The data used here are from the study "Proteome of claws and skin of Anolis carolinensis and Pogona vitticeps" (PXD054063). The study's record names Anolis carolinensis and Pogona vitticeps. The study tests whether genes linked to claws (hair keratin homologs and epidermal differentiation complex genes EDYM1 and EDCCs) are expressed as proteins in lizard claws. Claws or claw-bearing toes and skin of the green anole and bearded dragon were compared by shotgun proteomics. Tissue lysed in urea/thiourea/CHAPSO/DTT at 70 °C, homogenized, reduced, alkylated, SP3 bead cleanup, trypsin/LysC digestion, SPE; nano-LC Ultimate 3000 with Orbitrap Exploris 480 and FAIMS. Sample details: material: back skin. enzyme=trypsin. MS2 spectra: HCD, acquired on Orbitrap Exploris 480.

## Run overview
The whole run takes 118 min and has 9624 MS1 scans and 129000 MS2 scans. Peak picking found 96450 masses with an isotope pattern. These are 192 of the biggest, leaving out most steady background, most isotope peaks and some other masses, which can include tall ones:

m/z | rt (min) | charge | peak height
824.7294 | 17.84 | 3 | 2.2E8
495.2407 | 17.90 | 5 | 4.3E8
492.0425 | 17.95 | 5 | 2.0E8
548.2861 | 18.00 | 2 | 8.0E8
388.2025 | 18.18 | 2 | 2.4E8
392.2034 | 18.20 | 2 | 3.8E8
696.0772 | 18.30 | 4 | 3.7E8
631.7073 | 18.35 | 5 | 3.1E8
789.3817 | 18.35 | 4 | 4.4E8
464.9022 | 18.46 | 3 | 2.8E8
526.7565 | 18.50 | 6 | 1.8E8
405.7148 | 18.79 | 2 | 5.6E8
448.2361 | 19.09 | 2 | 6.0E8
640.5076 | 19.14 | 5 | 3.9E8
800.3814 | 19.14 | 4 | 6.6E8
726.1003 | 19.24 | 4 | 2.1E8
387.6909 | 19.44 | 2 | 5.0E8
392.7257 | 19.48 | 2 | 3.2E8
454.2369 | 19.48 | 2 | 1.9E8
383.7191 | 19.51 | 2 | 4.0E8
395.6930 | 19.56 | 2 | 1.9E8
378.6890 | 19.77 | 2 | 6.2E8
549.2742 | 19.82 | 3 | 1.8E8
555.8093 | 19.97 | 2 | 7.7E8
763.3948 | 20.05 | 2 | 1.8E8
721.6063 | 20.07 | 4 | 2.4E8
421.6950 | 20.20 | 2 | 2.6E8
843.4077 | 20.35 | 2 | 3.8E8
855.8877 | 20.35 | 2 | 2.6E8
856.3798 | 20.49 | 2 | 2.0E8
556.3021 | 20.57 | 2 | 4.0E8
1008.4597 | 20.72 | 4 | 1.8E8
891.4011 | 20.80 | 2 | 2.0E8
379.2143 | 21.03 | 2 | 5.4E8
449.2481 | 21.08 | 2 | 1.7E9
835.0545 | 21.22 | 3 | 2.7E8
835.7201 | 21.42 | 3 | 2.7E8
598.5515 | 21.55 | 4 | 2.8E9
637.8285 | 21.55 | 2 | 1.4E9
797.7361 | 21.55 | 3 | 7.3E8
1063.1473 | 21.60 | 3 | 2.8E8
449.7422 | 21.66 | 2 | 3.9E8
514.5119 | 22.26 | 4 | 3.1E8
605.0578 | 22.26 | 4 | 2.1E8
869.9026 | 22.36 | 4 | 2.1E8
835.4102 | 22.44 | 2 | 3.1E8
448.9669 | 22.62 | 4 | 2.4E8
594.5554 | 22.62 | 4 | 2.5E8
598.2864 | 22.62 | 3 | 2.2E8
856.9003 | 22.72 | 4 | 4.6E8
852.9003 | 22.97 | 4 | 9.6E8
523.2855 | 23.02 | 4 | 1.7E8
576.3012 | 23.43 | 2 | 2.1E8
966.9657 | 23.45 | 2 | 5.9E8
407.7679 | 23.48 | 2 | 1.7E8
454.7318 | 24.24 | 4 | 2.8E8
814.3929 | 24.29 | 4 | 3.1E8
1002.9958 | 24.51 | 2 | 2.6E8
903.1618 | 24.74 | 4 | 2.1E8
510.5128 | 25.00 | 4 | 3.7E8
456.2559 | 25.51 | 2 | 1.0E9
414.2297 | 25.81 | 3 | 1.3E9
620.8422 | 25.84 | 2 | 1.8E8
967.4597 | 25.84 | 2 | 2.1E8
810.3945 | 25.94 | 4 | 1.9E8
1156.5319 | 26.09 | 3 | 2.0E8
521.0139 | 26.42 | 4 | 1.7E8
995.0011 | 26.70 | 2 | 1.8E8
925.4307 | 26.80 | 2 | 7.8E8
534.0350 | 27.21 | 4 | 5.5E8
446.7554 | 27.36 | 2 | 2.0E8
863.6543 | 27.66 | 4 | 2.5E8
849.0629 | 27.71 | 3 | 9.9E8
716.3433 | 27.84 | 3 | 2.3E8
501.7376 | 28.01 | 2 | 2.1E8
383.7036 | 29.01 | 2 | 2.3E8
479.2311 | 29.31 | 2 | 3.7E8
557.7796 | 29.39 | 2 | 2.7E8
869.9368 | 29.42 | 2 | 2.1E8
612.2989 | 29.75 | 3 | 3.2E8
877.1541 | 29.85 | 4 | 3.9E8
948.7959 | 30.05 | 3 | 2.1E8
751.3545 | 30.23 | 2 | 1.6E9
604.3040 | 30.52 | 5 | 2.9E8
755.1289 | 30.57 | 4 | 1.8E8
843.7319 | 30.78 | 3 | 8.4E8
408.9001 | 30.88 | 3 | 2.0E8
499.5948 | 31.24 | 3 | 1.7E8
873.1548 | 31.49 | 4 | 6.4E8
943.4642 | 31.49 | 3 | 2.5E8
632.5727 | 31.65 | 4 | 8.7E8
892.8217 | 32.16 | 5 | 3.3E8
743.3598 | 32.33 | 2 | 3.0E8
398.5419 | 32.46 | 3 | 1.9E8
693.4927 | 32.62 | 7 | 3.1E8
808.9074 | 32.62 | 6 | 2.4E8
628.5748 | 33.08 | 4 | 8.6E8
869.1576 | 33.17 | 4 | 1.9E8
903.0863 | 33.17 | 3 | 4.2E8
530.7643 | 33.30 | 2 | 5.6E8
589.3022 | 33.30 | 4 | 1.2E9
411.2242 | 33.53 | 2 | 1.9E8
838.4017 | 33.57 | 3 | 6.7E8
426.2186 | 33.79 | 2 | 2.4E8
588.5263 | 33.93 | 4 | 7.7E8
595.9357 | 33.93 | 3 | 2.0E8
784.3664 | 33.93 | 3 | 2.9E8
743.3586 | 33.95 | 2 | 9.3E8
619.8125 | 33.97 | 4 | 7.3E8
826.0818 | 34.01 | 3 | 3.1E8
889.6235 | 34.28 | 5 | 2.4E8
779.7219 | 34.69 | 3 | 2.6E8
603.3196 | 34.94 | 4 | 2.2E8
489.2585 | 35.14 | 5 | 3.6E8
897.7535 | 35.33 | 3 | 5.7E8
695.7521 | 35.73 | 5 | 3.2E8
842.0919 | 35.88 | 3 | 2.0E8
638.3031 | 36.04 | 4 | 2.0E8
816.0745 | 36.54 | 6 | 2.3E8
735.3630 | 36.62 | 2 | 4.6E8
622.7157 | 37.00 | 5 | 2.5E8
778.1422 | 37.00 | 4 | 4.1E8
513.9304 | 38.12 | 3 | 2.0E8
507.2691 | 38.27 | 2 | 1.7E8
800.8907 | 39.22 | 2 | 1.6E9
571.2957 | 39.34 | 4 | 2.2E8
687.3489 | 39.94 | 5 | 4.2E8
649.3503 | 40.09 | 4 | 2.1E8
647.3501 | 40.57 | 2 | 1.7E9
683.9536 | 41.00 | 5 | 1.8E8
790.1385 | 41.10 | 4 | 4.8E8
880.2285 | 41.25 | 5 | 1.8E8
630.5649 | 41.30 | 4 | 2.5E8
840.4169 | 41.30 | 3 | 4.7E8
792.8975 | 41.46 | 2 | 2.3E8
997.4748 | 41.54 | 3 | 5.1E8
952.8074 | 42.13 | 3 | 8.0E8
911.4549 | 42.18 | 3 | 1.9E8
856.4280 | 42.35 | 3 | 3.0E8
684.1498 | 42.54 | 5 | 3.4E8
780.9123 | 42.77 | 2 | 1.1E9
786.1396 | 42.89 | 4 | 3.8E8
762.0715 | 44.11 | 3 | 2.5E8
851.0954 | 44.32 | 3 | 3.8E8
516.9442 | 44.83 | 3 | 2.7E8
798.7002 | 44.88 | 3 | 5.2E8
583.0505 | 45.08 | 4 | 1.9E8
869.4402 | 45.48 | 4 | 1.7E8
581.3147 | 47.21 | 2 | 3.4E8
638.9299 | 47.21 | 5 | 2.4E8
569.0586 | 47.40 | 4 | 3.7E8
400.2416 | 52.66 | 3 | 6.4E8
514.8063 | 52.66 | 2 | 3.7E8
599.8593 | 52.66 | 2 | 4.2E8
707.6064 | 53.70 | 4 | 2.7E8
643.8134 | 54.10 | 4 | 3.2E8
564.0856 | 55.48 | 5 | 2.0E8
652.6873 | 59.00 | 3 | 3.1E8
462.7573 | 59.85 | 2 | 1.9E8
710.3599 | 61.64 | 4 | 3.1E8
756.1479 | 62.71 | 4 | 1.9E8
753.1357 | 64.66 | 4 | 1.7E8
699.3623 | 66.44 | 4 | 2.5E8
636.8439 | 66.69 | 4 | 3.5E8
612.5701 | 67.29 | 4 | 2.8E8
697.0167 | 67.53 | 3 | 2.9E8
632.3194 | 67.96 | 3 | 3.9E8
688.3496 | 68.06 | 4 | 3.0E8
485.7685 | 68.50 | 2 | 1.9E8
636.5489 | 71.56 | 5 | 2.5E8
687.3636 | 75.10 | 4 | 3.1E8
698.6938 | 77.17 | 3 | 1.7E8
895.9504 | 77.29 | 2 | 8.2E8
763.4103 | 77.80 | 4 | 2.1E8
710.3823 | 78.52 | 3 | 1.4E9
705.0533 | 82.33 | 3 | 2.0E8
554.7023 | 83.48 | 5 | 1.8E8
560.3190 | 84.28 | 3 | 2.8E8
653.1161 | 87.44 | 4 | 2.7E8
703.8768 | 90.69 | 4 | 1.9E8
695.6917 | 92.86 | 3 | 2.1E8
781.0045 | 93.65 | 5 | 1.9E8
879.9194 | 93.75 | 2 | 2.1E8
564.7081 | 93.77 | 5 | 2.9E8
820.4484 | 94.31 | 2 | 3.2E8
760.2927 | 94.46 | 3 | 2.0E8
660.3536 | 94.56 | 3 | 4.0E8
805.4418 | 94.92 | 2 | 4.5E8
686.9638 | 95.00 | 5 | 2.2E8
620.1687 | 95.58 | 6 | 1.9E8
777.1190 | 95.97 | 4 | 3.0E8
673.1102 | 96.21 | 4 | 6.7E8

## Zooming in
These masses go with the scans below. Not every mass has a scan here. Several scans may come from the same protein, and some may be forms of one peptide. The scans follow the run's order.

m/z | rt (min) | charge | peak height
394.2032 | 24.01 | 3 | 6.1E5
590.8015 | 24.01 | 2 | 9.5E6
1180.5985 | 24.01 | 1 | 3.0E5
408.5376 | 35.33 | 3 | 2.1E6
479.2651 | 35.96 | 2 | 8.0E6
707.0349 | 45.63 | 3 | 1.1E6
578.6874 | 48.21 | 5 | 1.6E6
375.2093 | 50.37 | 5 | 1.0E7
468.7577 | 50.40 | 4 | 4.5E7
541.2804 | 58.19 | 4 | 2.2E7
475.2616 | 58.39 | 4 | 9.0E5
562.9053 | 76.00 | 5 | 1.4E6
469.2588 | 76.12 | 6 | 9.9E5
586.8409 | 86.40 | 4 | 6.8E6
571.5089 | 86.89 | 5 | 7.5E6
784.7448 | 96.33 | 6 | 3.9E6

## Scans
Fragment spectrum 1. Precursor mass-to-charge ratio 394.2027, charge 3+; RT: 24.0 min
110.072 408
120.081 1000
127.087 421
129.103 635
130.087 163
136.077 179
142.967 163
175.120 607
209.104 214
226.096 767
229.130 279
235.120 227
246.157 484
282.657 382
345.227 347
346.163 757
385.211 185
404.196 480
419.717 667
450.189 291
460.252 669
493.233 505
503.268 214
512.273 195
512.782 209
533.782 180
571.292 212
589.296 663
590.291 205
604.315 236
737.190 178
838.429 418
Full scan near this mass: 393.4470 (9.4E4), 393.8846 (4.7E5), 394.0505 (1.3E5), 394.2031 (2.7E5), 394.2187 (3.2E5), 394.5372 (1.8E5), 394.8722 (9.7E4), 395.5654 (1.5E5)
Fragment annotation: y1 at 175.12, y2 at 246.16, y3 at 345.23, y4 at 460.25, y5 at 589.30, b2 at 209.10, b3 at 346.16, b4 at 493.23, y2-NH3 at 229.13, y5-H2O at 571.29, imm(H) at 110.07, imm(F) at 120.08
Suggested sequence: AHHFVEDVAR
Confidence in the match: 99%
Not ruled out: -
From: Collagen alpha-2(VI) chain isoform X1 (COL6A2, A0A6J0VF06)

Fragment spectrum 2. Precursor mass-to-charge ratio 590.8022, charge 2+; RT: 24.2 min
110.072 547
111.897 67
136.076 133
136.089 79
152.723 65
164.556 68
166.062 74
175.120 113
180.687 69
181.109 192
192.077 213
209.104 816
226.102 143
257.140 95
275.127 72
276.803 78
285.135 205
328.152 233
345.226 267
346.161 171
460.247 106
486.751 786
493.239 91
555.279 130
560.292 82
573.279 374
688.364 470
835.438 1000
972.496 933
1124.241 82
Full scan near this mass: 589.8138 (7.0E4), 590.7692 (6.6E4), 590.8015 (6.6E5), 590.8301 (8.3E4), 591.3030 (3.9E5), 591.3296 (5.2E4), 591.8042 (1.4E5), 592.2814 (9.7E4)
The same neutral mass as scan 1, in a different charge state and at about the same time. Recurring here: that scan's b2, b3, b4, y1, y3 and y4.
Fragment annotation: y1 at 175.12, y3 at 345.23, y4 at 460.25, y6 at 688.36, y7 at 835.44, y8 at 972.50, y8 2+ at 486.75, y9 2+ at 555.28, b2 at 209.10, b3 at 346.16, b4 at 493.24, b3-H2O at 328.15, a2 at 181.11, internal HF-CO at 257.14, internal HH at 275.13, internal HF at 285.14, imm(H) at 110.07
Suggested sequence: AHHFVEDVAR
Confidence in the match: 99%
Not ruled out: -
From: Collagen alpha-2(VI) chain isoform X1 (COL6A2, A0A6J0VF06)

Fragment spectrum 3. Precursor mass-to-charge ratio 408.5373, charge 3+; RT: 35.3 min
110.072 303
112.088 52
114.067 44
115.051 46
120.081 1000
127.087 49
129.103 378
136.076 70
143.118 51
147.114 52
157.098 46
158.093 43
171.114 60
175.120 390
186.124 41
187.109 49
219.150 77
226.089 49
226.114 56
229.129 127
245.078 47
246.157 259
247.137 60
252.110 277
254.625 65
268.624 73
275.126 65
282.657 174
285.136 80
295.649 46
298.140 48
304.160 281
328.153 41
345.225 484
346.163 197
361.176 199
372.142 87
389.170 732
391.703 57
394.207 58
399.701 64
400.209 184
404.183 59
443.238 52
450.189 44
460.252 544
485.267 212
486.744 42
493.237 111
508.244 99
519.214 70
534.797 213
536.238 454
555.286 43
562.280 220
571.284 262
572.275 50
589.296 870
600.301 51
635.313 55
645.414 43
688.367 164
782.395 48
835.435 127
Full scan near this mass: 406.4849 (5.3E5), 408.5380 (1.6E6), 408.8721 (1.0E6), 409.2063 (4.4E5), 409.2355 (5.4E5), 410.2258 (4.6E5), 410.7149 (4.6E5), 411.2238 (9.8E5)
Against scan 2, the neutral mass is about 43.00 Da heavier. The peaks in common include scan 2's y1, y3, y4, y6, y7 and y9 2+. Moved by the same mass: scan 2's b2 to 252.11, b3 to 389.17, b4 to 536.24.
Fragment annotation: y1 at 175.12, y2 at 246.16, y3 at 345.23, y4 at 460.25, y5 at 589.30, y6 at 688.37, y7 at 835.44, y9 2+ at 555.29, b1 at 115.05, b2 at 252.11, b3 at 389.17, b4 at 536.24, b4 2+ at 268.62, b5 at 635.31, y1-NH3 at 158.09, y2-NH3 at 229.13, y5-H2O at 571.28, y5-NH3 at 572.28, a3 at 361.18, a4 at 508.24, internal VA-CO at 143.12, internal VA at 171.11, internal ED at 245.08, internal HH at 275.13, internal HF at 285.14, imm(H) at 110.07, imm(R-NH3) at 112.09, imm(F) at 120.08
Suggested sequence: [+43.0058]-AHHFVEDVAR
Confidence in the match: 90%
Not ruled out: -
From: Collagen alpha-2(VI) chain isoform X1 (COL6A2, A0A6J0VF06)

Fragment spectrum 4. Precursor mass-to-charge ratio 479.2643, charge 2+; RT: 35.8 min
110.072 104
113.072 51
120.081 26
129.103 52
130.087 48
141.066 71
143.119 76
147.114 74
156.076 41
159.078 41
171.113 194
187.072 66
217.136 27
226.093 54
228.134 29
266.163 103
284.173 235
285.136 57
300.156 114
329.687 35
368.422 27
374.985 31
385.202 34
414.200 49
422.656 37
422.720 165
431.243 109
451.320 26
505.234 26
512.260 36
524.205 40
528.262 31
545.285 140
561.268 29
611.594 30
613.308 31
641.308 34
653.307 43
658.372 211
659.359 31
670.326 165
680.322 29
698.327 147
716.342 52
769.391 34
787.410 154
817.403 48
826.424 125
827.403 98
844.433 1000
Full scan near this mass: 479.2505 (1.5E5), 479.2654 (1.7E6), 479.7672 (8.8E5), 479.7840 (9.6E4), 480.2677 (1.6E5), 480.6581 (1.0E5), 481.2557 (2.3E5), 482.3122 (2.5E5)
Fragment annotation: y1 at 147.11, y2 at 284.17, y3 at 431.24, y4 at 545.29, y5 at 658.37, y5 2+ at 329.69, y6 at 787.41, y7 at 844.43, y7 2+ at 422.72, b2 at 171.11, b3 at 300.16, y1-H2O at 129.10, y1-NH3 at 130.09, y2-H2O at 266.16, y4-NH3 at 528.26, y6-H2O 2+ at 385.20, y7-H2O at 826.42, y7-NH3 at 827.40, a2 at 143.12, internal GE-CO at 159.08, internal GE at 187.07, internal LN at 228.13, internal FH at 285.14, internal GELN at 414.20, internal LNFH at 512.26, imm(H) at 110.07, imm(F) at 120.08
Suggested sequence: IGELNFHK
Confidence in the match: 99%
Not ruled out: -
From: Collagen alpha-2(VI) chain isoform X1 (COL6A2, A0A6J0VF06)

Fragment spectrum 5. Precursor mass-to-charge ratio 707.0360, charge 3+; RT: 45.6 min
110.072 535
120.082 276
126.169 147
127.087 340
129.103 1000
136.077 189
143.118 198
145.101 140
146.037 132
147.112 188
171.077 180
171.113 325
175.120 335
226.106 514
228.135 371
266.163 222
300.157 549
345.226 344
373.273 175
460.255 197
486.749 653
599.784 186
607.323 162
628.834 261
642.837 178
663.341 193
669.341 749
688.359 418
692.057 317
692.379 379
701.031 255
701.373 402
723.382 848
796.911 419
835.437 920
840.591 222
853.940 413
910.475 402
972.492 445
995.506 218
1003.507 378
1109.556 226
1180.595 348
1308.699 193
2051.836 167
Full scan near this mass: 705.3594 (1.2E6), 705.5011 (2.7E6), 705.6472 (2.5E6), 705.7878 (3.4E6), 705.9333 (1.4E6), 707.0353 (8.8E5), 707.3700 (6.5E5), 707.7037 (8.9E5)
Relative to scan 2, the neutral mass is about 938.50 Da heavier. The peaks in common include that scan's y1, y3, y4, y6, y7, y8 and y8 2+.
Fragment annotation: y1 at 175.12, y3 at 345.23, y4 at 460.26, y6 at 688.36, y7 at 835.44, y8 at 972.49, y8 2+ at 486.75, y9 at 1109.56, y10 at 1180.60, y11 at 1308.70, y12 2+ at 723.38, y13 2+ at 796.91, y14 2+ at 853.94, y15 2+ at 910.48, y15 3+ at 607.32, y17 2+ at 1003.51, y17 3+ at 669.34, b2 at 171.11, b3 at 300.16, b11 2+ at 642.84, a2 at 143.12, parent-H2O 3+ at 701.03, internal LN at 228.14, internal HK at 266.16, imm(H) at 110.07, imm(F) at 120.08
Suggested sequence: IGELNFHKAHHFVEDVAR
Confidence in the match: 99%
Not ruled out: -
From: Collagen alpha-2(VI) chain isoform X1 (COL6A2, A0A6J0VF06)

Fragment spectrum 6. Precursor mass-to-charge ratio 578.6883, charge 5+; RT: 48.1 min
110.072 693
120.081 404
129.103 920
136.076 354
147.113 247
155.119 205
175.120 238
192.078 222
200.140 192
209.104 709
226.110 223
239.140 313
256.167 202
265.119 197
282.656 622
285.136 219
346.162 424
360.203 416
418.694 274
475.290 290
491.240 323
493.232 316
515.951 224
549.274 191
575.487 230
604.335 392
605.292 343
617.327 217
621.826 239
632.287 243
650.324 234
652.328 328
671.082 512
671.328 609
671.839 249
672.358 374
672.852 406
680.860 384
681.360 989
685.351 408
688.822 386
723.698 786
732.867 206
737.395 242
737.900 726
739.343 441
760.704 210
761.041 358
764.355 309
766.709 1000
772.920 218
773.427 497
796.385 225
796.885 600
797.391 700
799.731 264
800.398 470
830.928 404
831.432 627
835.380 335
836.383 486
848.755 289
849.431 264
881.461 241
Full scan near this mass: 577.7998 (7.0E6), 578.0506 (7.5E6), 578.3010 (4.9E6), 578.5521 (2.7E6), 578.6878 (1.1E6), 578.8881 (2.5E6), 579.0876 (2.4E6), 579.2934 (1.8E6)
Against scan 2, this peptide measures about 1708.82 Da heavier. The peaks in common include that scan's b2, b3, b4 and y1.
Fragment annotation: y1 at 175.12, y3 at 360.20, y4 at 491.24, y5 at 605.29, y11 2+ at 632.29, y12 2+ at 688.82, y13 2+ at 739.34, y17 3+ at 652.33, y18 3+ at 685.35, y19 3+ at 723.70, y20 3+ at 766.71, y21 3+ at 799.73, y22 3+ at 848.76, b2 at 209.10, b3 at 346.16, b4 at 493.23, b7 at 836.38, b7 2+ at 418.69, b11 2+ at 650.32, b21 3+ at 800.40, imm(H) at 110.07, imm(F) at 120.08
Suggested sequence: AHHFVEDVARHLTLARSDNDNMNAR
Confidence in the match: 99%
Not ruled out: -
From: Collagen alpha-2(VI) chain isoform X1 (COL6A2, A0A6J0VF06)

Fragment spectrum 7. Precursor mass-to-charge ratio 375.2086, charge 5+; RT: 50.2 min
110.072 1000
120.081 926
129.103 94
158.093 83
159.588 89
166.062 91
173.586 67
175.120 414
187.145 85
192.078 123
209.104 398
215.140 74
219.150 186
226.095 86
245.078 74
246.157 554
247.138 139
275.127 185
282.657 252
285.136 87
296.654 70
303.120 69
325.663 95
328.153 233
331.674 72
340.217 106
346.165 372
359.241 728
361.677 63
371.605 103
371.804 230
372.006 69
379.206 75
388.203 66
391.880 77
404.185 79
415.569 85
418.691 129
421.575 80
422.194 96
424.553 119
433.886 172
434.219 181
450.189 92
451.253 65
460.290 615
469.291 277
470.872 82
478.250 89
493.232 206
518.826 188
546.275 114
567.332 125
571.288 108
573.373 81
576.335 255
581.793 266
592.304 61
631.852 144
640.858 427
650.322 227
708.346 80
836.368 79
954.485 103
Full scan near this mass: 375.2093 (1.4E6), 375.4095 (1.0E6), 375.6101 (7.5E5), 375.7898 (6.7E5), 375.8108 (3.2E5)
Against scan 2, the neutral mass is about 691.42 Da heavier. The peaks in common include that scan's b2, b3, b4 and y1.
Fragment annotation: y1 at 175.12, y2 at 246.16, y3 at 359.24, y4 at 460.29, y5 at 573.37, y8 2+ at 469.29, y9 2+ at 518.83, y10 2+ at 576.34, y11 2+ at 640.86, b2 at 209.10, b3 at 346.17, b3 2+ at 173.59, b4 at 493.23, b5 at 592.30, b5 2+ at 296.65, b7 at 836.37, b7 2+ at 418.69, b10 2+ at 581.79, b10 3+ at 388.20, b11 2+ at 650.32, b11 3+ at 433.89, y1-NH3 at 158.09, y10-H2O 2+ at 567.33, y11-H2O 2+ at 631.85, b3-H2O at 328.15, parent-H2O 5+ at 371.61, parent-NH3 5+ at 371.80, internal LT-CO at 187.15, internal LT at 215.14, internal ED at 245.08, internal HH at 275.13, internal HF at 285.14, internal HHF at 422.19, imm(H) at 110.07, imm(F) at 120.08, parent-NH3 5+ M+1 at 372.01, b11 3+ M+1 at 434.22
Suggested sequence: AHHFVEDVARHLTLAR
Confidence in the match: 99%
Not ruled out: -
From: Collagen alpha-2(VI) chain isoform X1 (COL6A2, A0A6J0VF06)

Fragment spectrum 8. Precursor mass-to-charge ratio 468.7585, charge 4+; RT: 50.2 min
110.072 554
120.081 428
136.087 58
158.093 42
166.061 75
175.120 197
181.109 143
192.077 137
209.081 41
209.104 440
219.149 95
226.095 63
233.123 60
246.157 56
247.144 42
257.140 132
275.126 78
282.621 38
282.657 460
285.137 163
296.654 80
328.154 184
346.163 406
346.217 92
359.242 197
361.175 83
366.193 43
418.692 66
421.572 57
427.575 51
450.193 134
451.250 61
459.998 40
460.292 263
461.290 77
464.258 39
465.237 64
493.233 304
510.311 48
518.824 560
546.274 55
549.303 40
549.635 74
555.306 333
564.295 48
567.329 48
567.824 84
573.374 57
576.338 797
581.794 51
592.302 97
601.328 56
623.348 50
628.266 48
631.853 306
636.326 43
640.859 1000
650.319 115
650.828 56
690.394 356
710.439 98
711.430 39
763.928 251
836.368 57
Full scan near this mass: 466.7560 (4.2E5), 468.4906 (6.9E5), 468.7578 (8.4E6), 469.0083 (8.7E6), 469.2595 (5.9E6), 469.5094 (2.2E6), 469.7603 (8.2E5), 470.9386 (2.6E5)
Same neutral mass as scan 7, at another charge and at about the same time. Shared peaks include that scan's y1, y2, y3, y4, y5, y9 2+, y10 2+ and y11 2+.
Fragment annotation: y1 at 175.12, y2 at 246.16, y3 at 359.24, y4 at 460.29, y5 at 573.37, y6 at 710.44, y9 2+ at 518.82, y9 3+ at 346.22, y10 2+ at 576.34, y11 2+ at 640.86, y11 3+ at 427.58, y12 2+ at 690.39, y13 2+ at 763.93, y14 3+ at 555.31, b2 at 209.10, b3 at 346.16, b4 at 493.23, b5 at 592.30, b5 2+ at 296.65, b6 2+ at 361.18, b7 at 836.37, b7 2+ at 418.69, b10 2+ at 581.79, b11 2+ at 650.32, y1-NH3 at 158.09, y9-NH3 2+ at 510.31, y10-H2O 2+ at 567.33, y10-NH3 2+ at 567.82, y11-H2O 2+ at 631.85, b3-H2O at 328.15, a2 at 181.11, a4 at 465.24, parent-H2O 4+ at 464.26, internal FV-CO at 219.15, internal FV at 247.14, internal HF-CO at 257.14, internal HH at 275.13, internal HF at 285.14, imm(H) at 110.07, imm(F) at 120.08
Suggested sequence: AHHFVEDVARHLTLAR
Confidence in the match: 99%
Not ruled out: -
From: Collagen alpha-2(VI) chain isoform X1 (COL6A2, A0A6J0VF06)

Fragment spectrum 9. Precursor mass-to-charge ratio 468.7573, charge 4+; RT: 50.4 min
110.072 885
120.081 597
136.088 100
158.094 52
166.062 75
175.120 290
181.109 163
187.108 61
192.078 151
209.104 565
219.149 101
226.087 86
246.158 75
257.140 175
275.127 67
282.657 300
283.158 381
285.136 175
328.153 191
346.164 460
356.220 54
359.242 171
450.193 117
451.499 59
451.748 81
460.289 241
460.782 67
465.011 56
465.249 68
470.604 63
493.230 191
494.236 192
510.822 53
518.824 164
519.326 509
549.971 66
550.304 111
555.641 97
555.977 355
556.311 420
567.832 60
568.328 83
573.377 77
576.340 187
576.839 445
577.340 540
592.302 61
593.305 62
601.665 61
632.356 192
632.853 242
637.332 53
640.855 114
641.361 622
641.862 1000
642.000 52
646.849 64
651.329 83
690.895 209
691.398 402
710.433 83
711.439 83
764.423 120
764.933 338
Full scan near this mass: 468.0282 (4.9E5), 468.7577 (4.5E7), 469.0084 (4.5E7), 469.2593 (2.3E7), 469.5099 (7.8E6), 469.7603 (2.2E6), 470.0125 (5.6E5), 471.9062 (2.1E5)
The same precursor as scan 8 and at about the same time. Shared peaks include that scan's y2, y3, y4, y5, y6, y9 2+, y10 2+ and y11 2+.
Fragment annotation: y1 at 175.12, y2 at 246.16, y3 at 359.24, y4 at 460.29, y5 at 573.38, y6 at 710.43, y9 2+ at 518.82, y10 2+ at 576.34, y11 2+ at 640.86, b2 at 209.10, b3 at 346.16, b4 at 493.23, b5 at 592.30, y1-NH3 at 158.09, y8-NH3 2+ at 460.78, b3-H2O at 328.15, a2 at 181.11, imm(H) at 110.07, imm(F) at 120.08
Suggested sequence: AHHFVEDVARHLTLAR
Confidence in the match: 99%
Not ruled out: -
From: Collagen alpha-2(VI) chain isoform X1 (COL6A2, A0A6J0VF06)

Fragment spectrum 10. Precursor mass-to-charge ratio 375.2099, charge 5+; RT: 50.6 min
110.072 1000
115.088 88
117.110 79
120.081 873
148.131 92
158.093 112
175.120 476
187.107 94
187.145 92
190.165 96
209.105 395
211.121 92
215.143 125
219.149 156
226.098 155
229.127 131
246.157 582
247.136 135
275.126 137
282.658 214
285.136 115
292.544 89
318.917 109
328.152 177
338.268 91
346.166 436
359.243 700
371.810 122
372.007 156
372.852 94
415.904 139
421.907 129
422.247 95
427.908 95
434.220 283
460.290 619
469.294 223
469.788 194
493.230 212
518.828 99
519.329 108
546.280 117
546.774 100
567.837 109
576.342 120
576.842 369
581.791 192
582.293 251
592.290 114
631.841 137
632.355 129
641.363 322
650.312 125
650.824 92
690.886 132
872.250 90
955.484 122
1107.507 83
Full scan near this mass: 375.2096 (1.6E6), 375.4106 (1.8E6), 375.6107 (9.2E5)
Same precursor as scan 7 and at about the same time. Recurring here: that scan's b11 2+, y1, y2, y3, y4, y8 2+, y9 2+ and y10 2+.
Fragment annotation: y1 at 175.12, y2 at 246.16, y3 at 359.24, y4 at 460.29, y8 2+ at 469.29, y9 2+ at 518.83, y10 2+ at 576.34, b2 at 209.11, b3 at 346.17, b4 at 493.23, b5 at 592.29, b10 2+ at 581.79, b11 2+ at 650.31, y1-NH3 at 158.09, y2-NH3 at 229.13, y11-H2O 2+ at 631.84, y11-NH3 2+ at 632.36, b3-H2O at 328.15, internal HH at 275.13, internal HF at 285.14, imm(H) at 110.07, imm(F) at 120.08, y9 2+ M+1 at 519.33, b10 2+ M+1 at 582.29
Suggested sequence: AHHFVEDVARHLTLAR
Confidence in the match: 90%
Not ruled out: -
From: Collagen alpha-2(VI) chain isoform X1 (COL6A2, A0A6J0VF06)

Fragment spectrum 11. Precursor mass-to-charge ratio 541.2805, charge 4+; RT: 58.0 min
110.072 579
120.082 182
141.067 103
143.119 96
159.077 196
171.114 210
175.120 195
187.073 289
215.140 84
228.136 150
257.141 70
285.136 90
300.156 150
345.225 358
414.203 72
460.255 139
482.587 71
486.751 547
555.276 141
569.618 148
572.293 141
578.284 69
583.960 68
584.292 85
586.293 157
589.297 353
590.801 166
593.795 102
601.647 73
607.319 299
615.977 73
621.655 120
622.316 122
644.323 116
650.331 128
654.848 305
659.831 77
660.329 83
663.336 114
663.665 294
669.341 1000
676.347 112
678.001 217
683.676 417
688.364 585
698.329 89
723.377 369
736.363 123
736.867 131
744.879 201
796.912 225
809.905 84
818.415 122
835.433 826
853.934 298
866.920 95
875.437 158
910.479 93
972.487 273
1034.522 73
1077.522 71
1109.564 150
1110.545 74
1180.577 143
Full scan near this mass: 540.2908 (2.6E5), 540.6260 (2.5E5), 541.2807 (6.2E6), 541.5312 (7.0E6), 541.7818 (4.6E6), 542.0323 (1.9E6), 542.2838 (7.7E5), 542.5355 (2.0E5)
Fragment annotation: -
Suggested sequence: unknown

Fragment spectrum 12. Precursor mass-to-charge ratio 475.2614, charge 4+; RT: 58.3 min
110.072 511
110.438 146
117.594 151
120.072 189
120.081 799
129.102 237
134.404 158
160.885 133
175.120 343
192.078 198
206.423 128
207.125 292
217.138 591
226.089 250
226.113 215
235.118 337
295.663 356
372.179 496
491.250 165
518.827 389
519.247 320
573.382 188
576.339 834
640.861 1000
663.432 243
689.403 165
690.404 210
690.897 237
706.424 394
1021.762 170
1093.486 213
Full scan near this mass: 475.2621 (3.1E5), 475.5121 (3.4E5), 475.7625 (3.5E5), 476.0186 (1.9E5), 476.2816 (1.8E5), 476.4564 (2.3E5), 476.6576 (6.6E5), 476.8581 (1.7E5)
Against scan 10, the neutral mass is about 26.00 Da heavier. The peaks in common include that scan's y1, y9 2+ and y10 2+. Moved by the same mass: that scan's b3 to 372.18, b4 to 519.25.
Fragment annotation: y1 at 175.12, y5 at 573.38, y9 2+ at 518.83, y10 2+ at 576.34, y11 2+ at 640.86, y12 2+ at 690.40, b2 at 235.12, b3 at 372.18, b4 at 519.25, a2 at 207.13, a4 at 491.25, imm(H) at 110.07, imm(F) at 120.08
Suggested sequence: [+26.0157]-AHHFVEDVARHLTLAR
Confidence in the match: 85%
Not ruled out: -
From: Collagen alpha-2(VI) chain isoform X1 (COL6A2, A0A6J0VF06)

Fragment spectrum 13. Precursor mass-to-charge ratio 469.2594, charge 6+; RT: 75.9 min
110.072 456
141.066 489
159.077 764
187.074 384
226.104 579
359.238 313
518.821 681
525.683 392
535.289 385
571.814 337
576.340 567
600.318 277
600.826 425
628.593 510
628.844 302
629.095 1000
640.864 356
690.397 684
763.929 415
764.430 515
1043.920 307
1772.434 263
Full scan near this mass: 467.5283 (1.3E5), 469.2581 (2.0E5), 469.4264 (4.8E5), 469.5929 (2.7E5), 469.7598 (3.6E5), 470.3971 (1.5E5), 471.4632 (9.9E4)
Against scan 10, this peptide measures about 938.50 Da heavier. Shared peaks include scan 10's y3, y9 2+ and y10 2+.
Fragment annotation: y3 at 359.24, y9 2+ at 518.82, y10 2+ at 576.34, y11 2+ at 640.86, y12 2+ at 690.40, y13 2+ at 763.93, imm(H) at 110.07, y13 2+ M+1 at 764.43
Suggested sequence: IGELNFHKAHHFVEDVARHLTLAR
Confidence in the match: 90%
Not ruled out: -
From: Collagen alpha-2(VI) chain isoform X1 (COL6A2, A0A6J0VF06)

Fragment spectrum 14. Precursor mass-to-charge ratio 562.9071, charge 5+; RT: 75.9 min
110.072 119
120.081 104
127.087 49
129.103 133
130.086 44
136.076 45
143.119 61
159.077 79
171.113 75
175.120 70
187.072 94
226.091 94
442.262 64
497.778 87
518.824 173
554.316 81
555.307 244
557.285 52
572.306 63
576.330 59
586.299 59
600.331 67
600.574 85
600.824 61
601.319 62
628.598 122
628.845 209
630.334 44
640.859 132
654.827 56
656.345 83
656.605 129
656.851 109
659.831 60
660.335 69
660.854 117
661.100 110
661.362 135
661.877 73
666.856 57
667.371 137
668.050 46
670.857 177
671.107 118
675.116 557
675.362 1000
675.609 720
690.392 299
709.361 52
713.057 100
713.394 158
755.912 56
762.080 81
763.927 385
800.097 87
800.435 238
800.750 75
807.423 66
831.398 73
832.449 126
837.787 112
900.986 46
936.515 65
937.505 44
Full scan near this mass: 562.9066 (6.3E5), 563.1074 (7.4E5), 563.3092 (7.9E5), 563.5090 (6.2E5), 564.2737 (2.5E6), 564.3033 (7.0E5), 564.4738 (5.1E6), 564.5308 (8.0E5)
The same neutral mass as scan 13, in a different charge state and at about the same time. Shared peaks include that scan's y9 2+, y11 2+, y12 2+ and y13 2+.
Fragment annotation: y1 at 175.12, y9 2+ at 518.82, y11 2+ at 640.86, y12 2+ at 690.39, y13 2+ at 763.93, y14 2+ at 832.45, y14 3+ at 555.31, y15 2+ at 900.99, y17 3+ at 667.37, y18 3+ at 713.06, y19 3+ at 762.08, y20 3+ at 800.10, y21 3+ at 837.79, b2 at 171.11, b6-H2O at 656.35, a2 at 143.12, parent 3+ at 937.51, imm(H) at 110.07, imm(F) at 120.08, y18 3+ M+1 at 713.39, y20 3+ M+1 at 800.44
Suggested sequence: IGELNFHKAHHFVEDVARHLTLAR
Confidence in the match: 99%
Not ruled out: -
From: Collagen alpha-2(VI) chain isoform X1 (COL6A2, A0A6J0VF06)

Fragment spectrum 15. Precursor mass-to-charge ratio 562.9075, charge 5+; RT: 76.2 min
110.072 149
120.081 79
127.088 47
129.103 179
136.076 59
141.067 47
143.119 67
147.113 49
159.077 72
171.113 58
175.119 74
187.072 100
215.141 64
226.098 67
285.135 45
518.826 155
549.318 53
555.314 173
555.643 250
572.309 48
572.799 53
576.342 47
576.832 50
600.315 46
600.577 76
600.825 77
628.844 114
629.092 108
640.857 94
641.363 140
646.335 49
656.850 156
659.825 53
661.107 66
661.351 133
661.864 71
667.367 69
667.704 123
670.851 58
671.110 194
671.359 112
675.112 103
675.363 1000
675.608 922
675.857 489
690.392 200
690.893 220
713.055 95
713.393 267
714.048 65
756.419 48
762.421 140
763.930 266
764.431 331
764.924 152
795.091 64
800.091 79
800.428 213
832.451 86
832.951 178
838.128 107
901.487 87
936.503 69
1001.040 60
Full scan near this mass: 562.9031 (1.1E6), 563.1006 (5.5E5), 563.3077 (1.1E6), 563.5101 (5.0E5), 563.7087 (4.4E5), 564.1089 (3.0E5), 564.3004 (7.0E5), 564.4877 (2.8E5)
The same precursor as scan 14 and at about the same time. Shared peaks include scan 14's y11 2+, y12 2+, y13 2+, y14 2+, y14 3+, y17 3+, y18 3+ and y20 3+.
Fragment annotation: y1 at 175.12, y9 2+ at 518.83, y10 2+ at 576.34, y11 2+ at 640.86, y12 2+ at 690.39, y13 2+ at 763.93, y14 2+ at 832.45, y14 3+ at 555.31, y16 2+ at 936.50, y17 3+ at 667.37, y18 3+ at 713.06, y20 3+ at 800.09, b2 at 171.11, a2 at 143.12, imm(H) at 110.07, imm(F) at 120.08, y14 3+ M+1 at 555.64, y11 2+ M+1 at 641.36, y17 3+ M+1 at 667.70, y12 2+ M+1 at 690.89, y13 2+ M+1 at 764.43, y20 3+ M+1 at 800.43
Suggested sequence: IGELNFHKAHHFVEDVARHLTLAR
Confidence in the match: 99%
Not ruled out: -
From: Collagen alpha-2(VI) chain isoform X1 (COL6A2, A0A6J0VF06)

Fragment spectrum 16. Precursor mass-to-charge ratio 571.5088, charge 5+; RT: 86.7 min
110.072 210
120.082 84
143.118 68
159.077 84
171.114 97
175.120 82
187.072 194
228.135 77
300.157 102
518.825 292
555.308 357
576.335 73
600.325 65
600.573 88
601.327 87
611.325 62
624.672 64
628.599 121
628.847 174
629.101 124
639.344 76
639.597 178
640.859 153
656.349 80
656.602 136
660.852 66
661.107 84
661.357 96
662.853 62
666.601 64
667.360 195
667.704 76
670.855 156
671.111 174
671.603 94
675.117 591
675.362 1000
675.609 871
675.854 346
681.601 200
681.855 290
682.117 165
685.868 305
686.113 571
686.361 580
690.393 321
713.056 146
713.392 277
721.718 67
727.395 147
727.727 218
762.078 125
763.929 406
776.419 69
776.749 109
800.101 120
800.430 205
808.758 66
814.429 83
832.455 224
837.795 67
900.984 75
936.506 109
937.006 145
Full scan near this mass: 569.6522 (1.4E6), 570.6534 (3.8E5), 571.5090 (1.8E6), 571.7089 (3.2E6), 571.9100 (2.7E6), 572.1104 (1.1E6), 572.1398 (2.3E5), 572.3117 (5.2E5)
Compared with scan 13, the neutral mass is about 42.99 Da heavier. The peaks in common include that scan's y9 2+, y10 2+, y11 2+, y12 2+ and y13 2+.
Fragment annotation: y1 at 175.12, y9 2+ at 518.83, y10 2+ at 576.34, y11 2+ at 640.86, y12 2+ at 690.39, y13 2+ at 763.93, y14 2+ at 832.46, y14 3+ at 555.31, y15 2+ at 900.98, y16 2+ at 936.51, y16 3+ at 624.67, y18 3+ at 727.40, y19 3+ at 776.42, y20 3+ at 814.43, b2 at 171.11, b3 at 300.16, b6-H2O at 656.35, a2 at 143.12, imm(H) at 110.07, imm(F) at 120.08, y18 3+ M+1 at 727.73, y19 3+ M+1 at 776.75, y16 2+ M+1 at 937.01
Suggested sequence: IGELNFHK[+43.0058]AHHFVEDVARHLTLAR
Confidence in the match: 80%
Not ruled out: -
From: Collagen alpha-2(VI) chain isoform X1 (COL6A2, A0A6J0VF06), if the peptide is right

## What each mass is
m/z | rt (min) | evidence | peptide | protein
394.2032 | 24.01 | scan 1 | AHHFVEDVAR | COL6A2
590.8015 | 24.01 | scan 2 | AHHFVEDVAR | COL6A2
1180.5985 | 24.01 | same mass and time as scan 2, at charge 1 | AHHFVEDVAR | COL6A2
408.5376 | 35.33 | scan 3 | [+43.0058]-AHHFVEDVAR | COL6A2
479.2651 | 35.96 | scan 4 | IGELNFHK | COL6A2
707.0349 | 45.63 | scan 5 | IGELNFHKAHHFVEDVAR | COL6A2
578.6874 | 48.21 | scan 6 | AHHFVEDVARHLTLARSDNDNMNAR | COL6A2
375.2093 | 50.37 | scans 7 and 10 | AHHFVEDVARHLTLAR | COL6A2
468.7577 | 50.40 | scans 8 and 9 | AHHFVEDVARHLTLAR | COL6A2
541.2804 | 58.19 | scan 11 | unknown | -
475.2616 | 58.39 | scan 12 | [+26.0157]-AHHFVEDVARHLTLAR | COL6A2
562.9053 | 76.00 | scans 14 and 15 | IGELNFHKAHHFVEDVARHLTLAR | COL6A2
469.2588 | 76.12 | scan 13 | IGELNFHKAHHFVEDVARHLTLAR | COL6A2
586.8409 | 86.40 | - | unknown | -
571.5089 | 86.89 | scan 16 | IGELNFHK[+43.0058]AHHFVEDVARHLTLAR (uncertain) | COL6A2, if the peptide is right
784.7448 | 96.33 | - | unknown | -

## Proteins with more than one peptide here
- Scans 1, 2, 3, 4, 5, 6, 7, 8, 9, 10, 12, 13, 14 and 15: 6 peptides of Collagen alpha-2(VI) chain isoform X1 (COL6A2, A0A6J0VF06). These scans cover residues 840-872 of its 1018 residues. Scan 16 may belong here too.